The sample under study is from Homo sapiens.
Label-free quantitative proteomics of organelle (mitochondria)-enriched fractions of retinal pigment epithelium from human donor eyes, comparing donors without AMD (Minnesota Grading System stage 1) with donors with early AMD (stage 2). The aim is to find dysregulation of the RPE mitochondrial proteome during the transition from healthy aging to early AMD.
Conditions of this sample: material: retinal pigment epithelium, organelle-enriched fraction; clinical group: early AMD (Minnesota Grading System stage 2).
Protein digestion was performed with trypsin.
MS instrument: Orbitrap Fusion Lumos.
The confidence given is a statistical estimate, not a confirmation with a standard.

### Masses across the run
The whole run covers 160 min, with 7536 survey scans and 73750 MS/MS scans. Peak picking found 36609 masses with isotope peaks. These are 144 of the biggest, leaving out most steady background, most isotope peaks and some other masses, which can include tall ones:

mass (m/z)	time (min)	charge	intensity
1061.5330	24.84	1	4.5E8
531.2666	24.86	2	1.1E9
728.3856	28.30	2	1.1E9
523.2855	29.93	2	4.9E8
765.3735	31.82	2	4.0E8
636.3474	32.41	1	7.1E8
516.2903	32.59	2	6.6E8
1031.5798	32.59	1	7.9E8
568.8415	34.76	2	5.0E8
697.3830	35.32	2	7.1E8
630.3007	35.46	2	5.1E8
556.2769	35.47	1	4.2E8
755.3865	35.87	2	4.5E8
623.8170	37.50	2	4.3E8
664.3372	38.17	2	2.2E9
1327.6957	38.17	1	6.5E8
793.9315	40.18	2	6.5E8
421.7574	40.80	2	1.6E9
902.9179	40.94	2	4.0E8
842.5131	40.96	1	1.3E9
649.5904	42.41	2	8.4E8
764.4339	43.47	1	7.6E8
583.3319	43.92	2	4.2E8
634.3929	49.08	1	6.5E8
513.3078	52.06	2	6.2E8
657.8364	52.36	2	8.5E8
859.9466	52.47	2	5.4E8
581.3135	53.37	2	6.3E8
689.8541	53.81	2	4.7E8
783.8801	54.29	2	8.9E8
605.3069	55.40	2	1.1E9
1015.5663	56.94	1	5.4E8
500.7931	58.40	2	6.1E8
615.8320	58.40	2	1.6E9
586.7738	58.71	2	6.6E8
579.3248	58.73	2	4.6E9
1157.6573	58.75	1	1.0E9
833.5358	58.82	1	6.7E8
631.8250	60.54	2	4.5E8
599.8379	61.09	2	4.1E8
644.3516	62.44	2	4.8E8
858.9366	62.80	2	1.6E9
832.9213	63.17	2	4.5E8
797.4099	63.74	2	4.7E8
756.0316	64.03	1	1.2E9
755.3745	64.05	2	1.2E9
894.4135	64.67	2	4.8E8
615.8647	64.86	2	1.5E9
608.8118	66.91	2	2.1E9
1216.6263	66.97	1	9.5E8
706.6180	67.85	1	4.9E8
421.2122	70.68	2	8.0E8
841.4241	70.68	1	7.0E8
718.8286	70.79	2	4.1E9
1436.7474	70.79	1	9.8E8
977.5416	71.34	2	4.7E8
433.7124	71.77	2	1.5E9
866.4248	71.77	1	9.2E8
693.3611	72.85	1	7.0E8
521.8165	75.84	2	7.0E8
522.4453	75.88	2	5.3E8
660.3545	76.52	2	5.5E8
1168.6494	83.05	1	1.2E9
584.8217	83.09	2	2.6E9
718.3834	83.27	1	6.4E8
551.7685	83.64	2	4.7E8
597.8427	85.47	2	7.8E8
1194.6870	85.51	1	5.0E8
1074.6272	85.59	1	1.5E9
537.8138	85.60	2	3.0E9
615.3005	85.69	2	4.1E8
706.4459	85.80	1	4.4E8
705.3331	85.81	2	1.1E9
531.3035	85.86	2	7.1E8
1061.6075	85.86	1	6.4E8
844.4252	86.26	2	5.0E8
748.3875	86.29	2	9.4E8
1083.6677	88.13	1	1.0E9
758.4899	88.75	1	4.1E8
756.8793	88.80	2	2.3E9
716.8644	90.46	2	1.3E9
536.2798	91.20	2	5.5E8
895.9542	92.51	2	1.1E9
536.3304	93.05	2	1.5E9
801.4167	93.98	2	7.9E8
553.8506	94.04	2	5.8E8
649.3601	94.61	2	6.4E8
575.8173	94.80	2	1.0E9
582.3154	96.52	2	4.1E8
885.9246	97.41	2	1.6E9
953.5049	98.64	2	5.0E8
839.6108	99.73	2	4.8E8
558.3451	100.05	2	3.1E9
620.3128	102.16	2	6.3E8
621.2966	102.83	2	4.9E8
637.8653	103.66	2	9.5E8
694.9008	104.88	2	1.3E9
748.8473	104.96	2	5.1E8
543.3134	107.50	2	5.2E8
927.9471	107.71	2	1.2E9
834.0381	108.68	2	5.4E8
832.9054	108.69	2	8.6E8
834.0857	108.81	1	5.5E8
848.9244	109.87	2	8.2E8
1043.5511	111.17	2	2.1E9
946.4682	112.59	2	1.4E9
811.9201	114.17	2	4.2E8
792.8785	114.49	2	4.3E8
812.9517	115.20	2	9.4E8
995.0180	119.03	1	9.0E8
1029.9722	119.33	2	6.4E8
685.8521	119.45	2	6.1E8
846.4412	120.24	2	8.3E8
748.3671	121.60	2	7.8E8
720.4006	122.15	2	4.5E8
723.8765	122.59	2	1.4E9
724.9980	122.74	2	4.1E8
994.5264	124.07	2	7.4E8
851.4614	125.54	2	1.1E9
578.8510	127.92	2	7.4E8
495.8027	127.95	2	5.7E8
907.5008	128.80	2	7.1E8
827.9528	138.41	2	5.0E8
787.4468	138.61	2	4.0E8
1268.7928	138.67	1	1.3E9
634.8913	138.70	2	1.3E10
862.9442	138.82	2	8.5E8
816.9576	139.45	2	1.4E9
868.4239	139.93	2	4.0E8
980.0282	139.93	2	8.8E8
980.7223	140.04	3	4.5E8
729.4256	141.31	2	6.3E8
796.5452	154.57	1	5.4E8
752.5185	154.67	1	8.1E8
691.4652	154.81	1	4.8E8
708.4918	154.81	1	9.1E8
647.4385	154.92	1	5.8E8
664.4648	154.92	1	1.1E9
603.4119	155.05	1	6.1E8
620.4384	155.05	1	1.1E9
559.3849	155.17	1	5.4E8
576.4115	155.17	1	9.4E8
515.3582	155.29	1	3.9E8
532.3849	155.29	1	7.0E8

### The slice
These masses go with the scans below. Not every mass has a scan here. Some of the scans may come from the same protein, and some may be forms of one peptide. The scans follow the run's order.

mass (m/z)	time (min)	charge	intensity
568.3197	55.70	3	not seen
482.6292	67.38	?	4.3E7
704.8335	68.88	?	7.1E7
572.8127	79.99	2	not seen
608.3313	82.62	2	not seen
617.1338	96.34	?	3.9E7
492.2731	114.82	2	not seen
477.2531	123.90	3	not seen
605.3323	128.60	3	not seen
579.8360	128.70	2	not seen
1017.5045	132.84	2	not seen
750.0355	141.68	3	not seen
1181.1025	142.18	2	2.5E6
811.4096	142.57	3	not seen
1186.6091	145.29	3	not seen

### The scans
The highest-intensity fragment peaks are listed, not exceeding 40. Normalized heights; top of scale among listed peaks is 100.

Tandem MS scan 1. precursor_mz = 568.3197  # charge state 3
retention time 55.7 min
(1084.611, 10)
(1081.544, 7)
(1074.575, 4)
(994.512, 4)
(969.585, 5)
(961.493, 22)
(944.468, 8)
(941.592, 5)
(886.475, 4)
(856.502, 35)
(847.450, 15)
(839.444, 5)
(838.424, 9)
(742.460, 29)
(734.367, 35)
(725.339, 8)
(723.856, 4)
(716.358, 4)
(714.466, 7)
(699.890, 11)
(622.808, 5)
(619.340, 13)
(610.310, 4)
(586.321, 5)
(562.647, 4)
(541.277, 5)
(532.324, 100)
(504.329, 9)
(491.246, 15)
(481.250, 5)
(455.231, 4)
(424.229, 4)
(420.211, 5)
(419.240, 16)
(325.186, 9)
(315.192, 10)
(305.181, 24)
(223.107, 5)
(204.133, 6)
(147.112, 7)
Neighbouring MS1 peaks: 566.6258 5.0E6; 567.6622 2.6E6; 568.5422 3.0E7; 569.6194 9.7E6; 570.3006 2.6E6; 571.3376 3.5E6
ID: RYVLPLNIDKADTGK
Match confidence: 99%
Other contenders: none found
Source protein: Retinoid isomerohydrolase (RPE65, Q16518)
Fragment annotation: 147.112 y1; 204.133 y2; 305.181 y3; 315.192 b5^2; 325.186 int. PLN; 419.240 b3; 420.211 y4; 424.229 y8^2; 481.250 y9^2; 491.246 y5; 504.329 a4; 532.324 b4; 562.647 precursor-NH3^3; 586.321 y11^2; 619.340 y6; 699.890 b12^2; 714.466 a6; 716.358 y7-H2O; 734.367 y7; 742.460 b6; 847.450 y8; 856.502 b7; 941.592 a8; 944.468 y9-NH3; 961.493 y9; 969.585 b8; 1074.575 y10; 1084.611 b9
Probable co-eluting peptide: AGQTTYSGVIDC[Carbamidomethyl]FRK, charge 3, m/z 568.28; its peaks: 610.310 y4; 725.339 y5; 838.424 y6; 994.512 y8; 1081.544 y9

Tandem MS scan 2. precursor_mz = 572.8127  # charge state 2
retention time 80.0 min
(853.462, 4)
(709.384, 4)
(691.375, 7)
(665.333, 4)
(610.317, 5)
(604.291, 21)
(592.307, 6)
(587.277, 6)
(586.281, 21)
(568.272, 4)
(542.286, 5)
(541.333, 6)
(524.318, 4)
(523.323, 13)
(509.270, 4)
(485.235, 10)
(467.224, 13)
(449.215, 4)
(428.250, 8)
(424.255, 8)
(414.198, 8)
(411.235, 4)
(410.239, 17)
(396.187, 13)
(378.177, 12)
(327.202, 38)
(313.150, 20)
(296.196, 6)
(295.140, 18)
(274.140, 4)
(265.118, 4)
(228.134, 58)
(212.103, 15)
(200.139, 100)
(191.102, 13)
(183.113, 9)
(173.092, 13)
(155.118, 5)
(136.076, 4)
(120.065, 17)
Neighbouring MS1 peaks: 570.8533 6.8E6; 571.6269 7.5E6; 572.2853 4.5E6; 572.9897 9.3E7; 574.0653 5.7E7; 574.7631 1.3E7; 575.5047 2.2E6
ID: NLVTLPNTTAT
Match confidence: 99%
Other contenders: none found
Source protein: Retinoid isomerohydrolase (RPE65, Q16518)
Fragment annotation: 120.065 y1; 173.092 y2-H2O; 191.102 y2; 200.139 a2; 212.103 int. PN; 228.134 b2; 274.140 y3-H2O; 295.140 int. PNT-H2O; 313.150 int. PNT; 327.202 b3; 410.239 b4-H2O; 414.198 int. PNTT; 428.250 b4; 485.235 int. PNTTA; 523.323 b5-H2O; 541.333 b5; 586.281 y6-H2O; 604.291 y6

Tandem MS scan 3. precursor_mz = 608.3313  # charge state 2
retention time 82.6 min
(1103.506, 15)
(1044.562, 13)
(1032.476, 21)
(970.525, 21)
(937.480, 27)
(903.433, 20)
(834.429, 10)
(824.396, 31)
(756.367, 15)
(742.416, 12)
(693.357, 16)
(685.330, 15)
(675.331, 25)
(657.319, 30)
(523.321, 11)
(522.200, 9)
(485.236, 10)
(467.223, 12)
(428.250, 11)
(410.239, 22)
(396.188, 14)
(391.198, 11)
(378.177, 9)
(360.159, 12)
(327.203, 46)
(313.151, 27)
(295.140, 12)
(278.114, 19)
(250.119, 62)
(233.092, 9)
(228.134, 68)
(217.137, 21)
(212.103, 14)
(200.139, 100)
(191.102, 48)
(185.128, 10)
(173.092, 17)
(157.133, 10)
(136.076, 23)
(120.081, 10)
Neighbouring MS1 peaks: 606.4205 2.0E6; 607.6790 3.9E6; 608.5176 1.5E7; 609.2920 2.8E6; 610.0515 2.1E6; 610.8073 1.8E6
Against scan 2, this peptide measures about 71.04 Da heavier. Recurring here: that scan's b2, b3 and b4. Shifted by that mass: scan 2's y1 to 191.102 (y2 here), y6 to 675.331 (y7 here).
ID: NLVTLPNTTATA
Match confidence: 90%
Other contenders: none found
Source protein: Retinoid isomerohydrolase (RPE65, Q16518)
Fragment annotation: 173.092 y2-H2O; 191.102 y2; 200.139 a2; 212.103 int. PN; 228.134 b2; 295.140 int. PNT-H2O; 313.151 int. PNT; 327.203 b3; 410.239 b4-H2O; 428.250 b4; 485.236 int. PNTTA; 523.321 b5-H2O; 657.319 y7-H2O; 675.331 y7; 970.525 y10-H2O

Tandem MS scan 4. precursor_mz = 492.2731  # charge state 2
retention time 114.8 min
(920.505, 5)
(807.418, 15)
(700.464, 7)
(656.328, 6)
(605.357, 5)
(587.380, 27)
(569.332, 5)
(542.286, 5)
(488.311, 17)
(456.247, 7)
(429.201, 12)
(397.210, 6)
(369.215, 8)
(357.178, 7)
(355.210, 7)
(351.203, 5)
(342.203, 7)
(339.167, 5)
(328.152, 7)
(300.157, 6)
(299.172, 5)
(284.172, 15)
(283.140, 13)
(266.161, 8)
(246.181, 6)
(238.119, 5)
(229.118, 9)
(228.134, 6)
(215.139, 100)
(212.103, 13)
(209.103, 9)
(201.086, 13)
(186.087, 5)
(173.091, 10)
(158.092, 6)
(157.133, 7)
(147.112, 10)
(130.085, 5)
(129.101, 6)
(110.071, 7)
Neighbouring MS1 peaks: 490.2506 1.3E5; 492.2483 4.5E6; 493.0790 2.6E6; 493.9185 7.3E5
ID: AEVEINIPV
Match confidence: 99%
Other contenders: none found
Source protein: Retinoid isomerohydrolase (RPE65, Q16518)
Fragment annotation: 173.091 a2; 201.086 b2; 215.139 y2; 300.157 b3; 339.167 int. EIN-H2O; 342.203 int. VEI; 357.178 int. EIN; 429.201 b4; 456.247 int. VEIN; 542.286 b5; 656.328 b6

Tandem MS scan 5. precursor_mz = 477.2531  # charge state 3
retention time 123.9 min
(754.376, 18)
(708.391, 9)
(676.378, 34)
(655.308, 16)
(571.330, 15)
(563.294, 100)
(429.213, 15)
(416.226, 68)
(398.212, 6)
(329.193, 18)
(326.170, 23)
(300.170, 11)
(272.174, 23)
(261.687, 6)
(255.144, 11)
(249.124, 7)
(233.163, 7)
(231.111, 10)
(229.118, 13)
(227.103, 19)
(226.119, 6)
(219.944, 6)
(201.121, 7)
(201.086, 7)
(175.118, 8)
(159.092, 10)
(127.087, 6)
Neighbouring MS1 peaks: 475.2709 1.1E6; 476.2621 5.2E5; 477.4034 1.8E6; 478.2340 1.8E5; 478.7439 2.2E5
ID: WLEPEVLFSGPR
Match confidence: 99%
Other contenders: none found
Source protein: Retinoid isomerohydrolase (RPE65, Q16518)
Fragment annotation: 159.092 imm(W); 175.118 y1; 201.121 int. EV-CO; 227.103 int. EP; 229.118 int. EV; 255.144 y2-NH3; 272.174 y2; 300.170 b2; 326.170 int. PEV; 329.193 y3; 398.212 y4-H2O; 416.226 y4; 429.213 b3; 563.294 y5; 655.308 b5; 676.378 y6; 754.376 b6

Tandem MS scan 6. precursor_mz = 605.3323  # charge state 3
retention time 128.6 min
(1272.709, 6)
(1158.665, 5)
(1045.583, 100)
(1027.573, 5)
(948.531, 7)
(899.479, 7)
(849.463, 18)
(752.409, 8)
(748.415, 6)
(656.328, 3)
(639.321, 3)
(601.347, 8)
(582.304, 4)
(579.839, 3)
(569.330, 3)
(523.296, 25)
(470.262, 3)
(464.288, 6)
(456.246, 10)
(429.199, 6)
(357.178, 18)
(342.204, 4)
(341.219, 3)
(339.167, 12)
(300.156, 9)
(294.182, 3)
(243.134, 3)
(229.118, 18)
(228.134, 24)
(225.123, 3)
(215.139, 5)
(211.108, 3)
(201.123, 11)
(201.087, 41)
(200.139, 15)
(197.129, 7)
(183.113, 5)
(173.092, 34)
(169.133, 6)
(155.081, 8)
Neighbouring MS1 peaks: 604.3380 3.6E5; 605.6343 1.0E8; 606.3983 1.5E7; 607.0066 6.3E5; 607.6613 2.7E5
Compared with scan 4, this peptide measures about 830.44 Da heavier. Shared peaks include that scan's b2, b3, b4 and b6. Shifted by that mass: that scan's y2 to 1045.583 (y9 here).
ID: AEVEINIPVTFHGLFK
Match confidence: 99%
Other contenders: none found
Source protein: Retinoid isomerohydrolase (RPE65, Q16518)
Fragment annotation: 169.133 int. PV-CO; 173.092 a2; 183.113 int. VT-H2O; 197.129 int. PV; 200.139 int. IN-CO; 201.087 b2; 201.123 int. VT; 211.108 int. EV-H2O; 215.139 int. EI-CO; 225.123 int. EI-H2O; 228.134 int. IN; 229.118 int. EV; 243.134 int. EI; 294.182 y2; 300.156 b3; 339.167 int. EIN-H2O; 341.219 int. INI; 342.204 int. VEI; 357.178 int. EIN; 429.199 b4; 456.246 int. VEIN; 464.288 y4; 470.262 int. EINI; 523.296 y9^2; 579.839 y10^2; 582.304 int. PVTFH; 601.347 y5; 656.328 b6; 748.415 y6; 849.463 y7; 948.531 y8; 1027.573 y9-H2O; 1045.583 y9; 1158.665 y10; 1272.709 y11

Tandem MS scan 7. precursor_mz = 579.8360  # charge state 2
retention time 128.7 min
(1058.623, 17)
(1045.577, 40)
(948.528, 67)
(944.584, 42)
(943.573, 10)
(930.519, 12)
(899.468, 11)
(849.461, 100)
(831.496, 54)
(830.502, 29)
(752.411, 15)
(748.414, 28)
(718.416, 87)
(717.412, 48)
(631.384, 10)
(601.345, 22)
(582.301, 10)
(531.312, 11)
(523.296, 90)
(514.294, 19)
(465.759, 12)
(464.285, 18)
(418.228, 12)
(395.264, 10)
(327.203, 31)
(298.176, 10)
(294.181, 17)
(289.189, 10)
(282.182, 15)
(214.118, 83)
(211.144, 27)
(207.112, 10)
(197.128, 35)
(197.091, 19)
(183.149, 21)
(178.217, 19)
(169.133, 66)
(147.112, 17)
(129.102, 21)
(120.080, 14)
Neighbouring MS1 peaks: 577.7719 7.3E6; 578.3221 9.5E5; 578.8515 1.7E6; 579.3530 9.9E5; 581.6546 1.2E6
Compared with scan 6, this peptide measures about 655.32 Da lighter. Shared peaks include scan 6's y2, y4, y5, y6, y7, y8, y9 and y9^2.
ID: IPVTFHGLFK
Match confidence: 99%
Other contenders: none found
Source protein: Retinoid isomerohydrolase (RPE65, Q16518)
Fragment annotation: 120.080 imm(F); 129.102 y1-H2O; 147.112 y1; 169.133 int. PV-CO; 183.149 a2; 197.128 int. PV; 211.144 b2; 294.181 y2; 298.176 int. PVT; 464.285 y4; 465.759 y8-H2O^2; 514.294 y9-H2O^2; 523.296 y9^2; 582.301 int. PVTFH; 601.345 y5; 748.414 y6; 752.411 b7; 849.461 y7; 930.519 y8-H2O; 948.528 y8; 1045.577 y9

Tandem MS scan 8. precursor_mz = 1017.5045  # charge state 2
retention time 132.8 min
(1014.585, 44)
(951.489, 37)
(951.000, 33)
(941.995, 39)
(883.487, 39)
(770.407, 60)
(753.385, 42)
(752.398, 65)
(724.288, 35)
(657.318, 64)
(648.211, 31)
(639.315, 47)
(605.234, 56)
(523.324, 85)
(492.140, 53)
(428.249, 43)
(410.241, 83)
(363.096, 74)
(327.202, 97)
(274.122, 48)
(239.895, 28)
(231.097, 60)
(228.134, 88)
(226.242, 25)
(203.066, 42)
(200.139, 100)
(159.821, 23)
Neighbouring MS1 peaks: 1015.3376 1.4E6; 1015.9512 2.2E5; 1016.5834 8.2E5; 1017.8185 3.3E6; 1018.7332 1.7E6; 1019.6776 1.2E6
Relative to scan 3, this peptide measures about 818.35 Da heavier. Recurring here: that scan's b2, b3 and b4.
ID: NLVTLPNTTATAILC[Carbamidomethyl]SDET
Match confidence: 60%
Other contenders: something unlisted 40%
Source protein: Retinoid isomerohydrolase (RPE65, Q16518), if the peptide is right
Fragment annotation: 200.139 a2; 203.066 int. SD; 228.134 b2; 231.097 y2-H2O; 274.122 int. LC[Carbamidomethyl]; 327.202 b3; 363.096 int. C[Carbamidomethyl]SD; 410.241 b4-H2O; 428.249 b4; 492.140 int. C[Carbamidomethyl]SDE; 523.324 b5-H2O; 724.288 y6

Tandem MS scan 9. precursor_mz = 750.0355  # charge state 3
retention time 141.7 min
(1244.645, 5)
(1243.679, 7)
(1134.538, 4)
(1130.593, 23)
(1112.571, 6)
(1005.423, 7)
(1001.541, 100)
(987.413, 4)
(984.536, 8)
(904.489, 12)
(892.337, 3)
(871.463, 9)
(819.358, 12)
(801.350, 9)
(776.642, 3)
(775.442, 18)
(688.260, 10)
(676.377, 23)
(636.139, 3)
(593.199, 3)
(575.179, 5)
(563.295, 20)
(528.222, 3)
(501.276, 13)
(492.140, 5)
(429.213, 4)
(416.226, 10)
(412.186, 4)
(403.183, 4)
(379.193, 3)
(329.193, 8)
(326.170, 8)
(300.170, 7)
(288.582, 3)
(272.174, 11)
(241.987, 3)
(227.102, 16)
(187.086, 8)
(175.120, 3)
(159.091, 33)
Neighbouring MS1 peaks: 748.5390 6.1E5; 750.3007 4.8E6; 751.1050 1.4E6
Relative to scan 5, the neutral mass is about 818.35 Da heavier. Shared peaks include scan 5's y1, y2, y3, y4, y5 and y6.
ID: LC[Carbamidomethyl]SDETIWLEPEVLFSGPR
Match confidence: 99%
Other contenders: none found
Source protein: Retinoid isomerohydrolase (RPE65, Q16518)
Fragment annotation: 159.091 imm(W); 175.120 y1; 227.102 int. EP; 272.174 y2; 300.170 int. IW; 326.170 int. PEV; 329.193 y3; 416.226 y4; 429.213 int. WLE; 492.140 int. C[Carbamidomethyl]SDE; 501.276 y9^2; 563.295 y5; 676.377 y6; 688.260 b6-H2O; 775.442 y7; 801.350 b7-H2O; 819.358 b7; 904.489 y8; 987.413 b8-H2O; 1001.541 y9; 1005.423 b8; 1112.571 y10-H2O; 1130.593 y10; 1243.679 y11

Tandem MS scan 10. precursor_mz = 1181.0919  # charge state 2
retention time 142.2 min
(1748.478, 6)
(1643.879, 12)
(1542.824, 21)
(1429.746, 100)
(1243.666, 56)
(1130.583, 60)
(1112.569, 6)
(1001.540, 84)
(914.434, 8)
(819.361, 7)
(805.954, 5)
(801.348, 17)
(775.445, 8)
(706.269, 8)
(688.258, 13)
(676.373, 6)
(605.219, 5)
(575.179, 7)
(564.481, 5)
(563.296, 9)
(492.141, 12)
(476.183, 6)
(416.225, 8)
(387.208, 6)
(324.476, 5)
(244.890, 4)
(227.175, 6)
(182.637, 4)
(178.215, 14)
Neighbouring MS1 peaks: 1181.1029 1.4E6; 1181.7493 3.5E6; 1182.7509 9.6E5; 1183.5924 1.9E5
Relative to scan 9, this peptide measures about 113.08 Da heavier. Recurring here: that scan's y4, y5, y6, y7, y9, y10 and y11.
ID: ILC[Carbamidomethyl]SDETIWLEPEVLFSGPR
Match confidence: 99%
Other contenders: none found
Source protein: Retinoid isomerohydrolase (RPE65, Q16518)
Fragment annotation: 227.175 b2; 387.208 b3; 416.225 y4; 476.183 int. LC[Carbamidomethyl]SD; 492.141 int. C[Carbamidomethyl]SDE; 563.296 y5; 676.373 y6; 775.445 y7; 801.348 b7-H2O; 819.361 b7; 914.434 b8-H2O; 1001.540 y9; 1112.569 y10-H2O; 1130.583 y10; 1243.666 y11; 1429.746 y12; 1542.824 y13; 1643.879 y14

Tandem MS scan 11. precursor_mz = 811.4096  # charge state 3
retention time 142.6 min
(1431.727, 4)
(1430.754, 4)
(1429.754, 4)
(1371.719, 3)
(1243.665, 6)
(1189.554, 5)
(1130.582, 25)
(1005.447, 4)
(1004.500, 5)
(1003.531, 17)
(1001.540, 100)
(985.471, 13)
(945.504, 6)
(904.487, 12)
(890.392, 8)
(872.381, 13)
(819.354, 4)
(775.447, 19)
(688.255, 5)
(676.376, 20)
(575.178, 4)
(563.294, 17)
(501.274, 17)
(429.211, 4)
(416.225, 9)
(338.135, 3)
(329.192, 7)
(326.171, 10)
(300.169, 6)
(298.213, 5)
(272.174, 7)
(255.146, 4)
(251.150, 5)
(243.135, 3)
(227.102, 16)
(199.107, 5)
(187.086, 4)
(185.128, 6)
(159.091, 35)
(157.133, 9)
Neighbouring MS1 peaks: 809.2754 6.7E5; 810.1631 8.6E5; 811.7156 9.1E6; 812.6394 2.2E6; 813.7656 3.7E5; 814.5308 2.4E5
Against scan 10, the neutral mass is about 71.04 Da heavier. Recurring here: that scan's y4, y5, y6, y7, y9, y10, y11 and y12. Shifted by that mass: that scan's b2 to 298.213 (b3 here), b7 to 890.392 (b8 here).
ID: AILC[Carbamidomethyl]SDETIWLEPEVLFSGPR
Match confidence: 99%
Other contenders: none found
Source protein: Retinoid isomerohydrolase (RPE65, Q16518)
Fragment annotation: 157.133 a2; 159.091 imm(W); 185.128 b2; 199.107 int. EP-CO; 227.102 int. EP; 243.135 int. LE; 255.146 y2-NH3; 272.174 y2; 298.213 b3; 300.169 int. IW; 326.171 int. PEV; 329.192 y3; 416.225 y4; 429.211 int. WLE; 501.274 y9^2; 563.294 y5; 676.376 y6; 775.447 y7; 872.381 b8-H2O; 890.392 b8; 904.487 y8; 985.471 b9-H2O; 1001.540 y9; 1130.582 y10; 1189.554 b10; 1243.665 y11; 1429.754 y12; 1430.754 y12 iso1

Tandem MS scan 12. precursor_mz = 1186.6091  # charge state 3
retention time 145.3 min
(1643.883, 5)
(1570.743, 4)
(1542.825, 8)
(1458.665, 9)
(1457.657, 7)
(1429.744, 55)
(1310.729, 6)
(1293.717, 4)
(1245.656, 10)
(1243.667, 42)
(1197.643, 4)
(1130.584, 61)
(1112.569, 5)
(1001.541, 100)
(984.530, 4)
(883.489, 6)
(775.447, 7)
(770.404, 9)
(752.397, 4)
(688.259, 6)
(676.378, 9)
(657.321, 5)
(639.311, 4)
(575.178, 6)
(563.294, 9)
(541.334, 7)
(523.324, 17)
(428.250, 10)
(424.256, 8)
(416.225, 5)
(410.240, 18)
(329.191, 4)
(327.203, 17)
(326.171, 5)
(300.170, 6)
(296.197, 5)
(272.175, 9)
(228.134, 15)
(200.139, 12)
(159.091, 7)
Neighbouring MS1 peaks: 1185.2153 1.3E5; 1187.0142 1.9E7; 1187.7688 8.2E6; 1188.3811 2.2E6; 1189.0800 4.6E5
Relative to scan 11, this peptide measures about 1125.60 Da heavier. The peaks in common include scan 11's y4, y5, y6, y7, y9, y10, y11 and y12. Moved by the same mass: scan 11's b2 to 1310.729 (b13 here).
ID: NLVTLPNTTATAILC[Carbamidomethyl]SDETIWLEPEVLFSGPR
Match confidence: 99%
Other contenders: none found
Source protein: Retinoid isomerohydrolase (RPE65, Q16518)
Fragment annotation: 159.091 imm(W); 200.139 a2; 228.134 b2; 272.175 y2; 300.170 int. IW; 326.171 int. PEV; 327.203 b3; 329.191 y3; 410.240 b4-H2O; 416.225 y4; 428.250 b4; 523.324 b5-H2O; 541.334 b5; 563.294 y5; 676.378 y6; 775.447 y7; 1001.541 y9; 1112.569 y10-H2O; 1130.584 y10; 1197.643 b12; 1243.667 y11; 1310.729 b13; 1429.744 y12; 1542.825 y13; 1643.883 y14

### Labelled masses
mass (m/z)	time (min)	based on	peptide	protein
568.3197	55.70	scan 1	RYVLPLNIDKADTGK	RPE65
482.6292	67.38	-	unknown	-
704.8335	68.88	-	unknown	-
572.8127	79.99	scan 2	NLVTLPNTTAT	RPE65
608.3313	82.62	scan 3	NLVTLPNTTATA	RPE65
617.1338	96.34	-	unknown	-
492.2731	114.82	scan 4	AEVEINIPV	RPE65
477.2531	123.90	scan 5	WLEPEVLFSGPR	RPE65
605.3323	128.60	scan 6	AEVEINIPVTFHGLFK	RPE65
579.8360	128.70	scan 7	IPVTFHGLFK	RPE65
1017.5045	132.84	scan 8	NLVTLPNTTATAILC[Carbamidomethyl]SDET (uncertain)	RPE65, if the peptide is right
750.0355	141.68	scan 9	LC[Carbamidomethyl]SDETIWLEPEVLFSGPR	RPE65
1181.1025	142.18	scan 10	ILC[Carbamidomethyl]SDETIWLEPEVLFSGPR	RPE65
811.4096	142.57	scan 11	AILC[Carbamidomethyl]SDETIWLEPEVLFSGPR	RPE65
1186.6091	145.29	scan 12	NLVTLPNTTATAILC[Carbamidomethyl]SDETIWLEPEVLFSGPR	RPE65

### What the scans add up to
- Scans 1, 2, 3, 4, 5, 6, 7, 9, 10, 11 and 12: 11 peptides of Retinoid isomerohydrolase (RPE65, Q16518). These scans cover residues 367-413 and 516-531 of its 533 residues. Scan 8 may belong here too.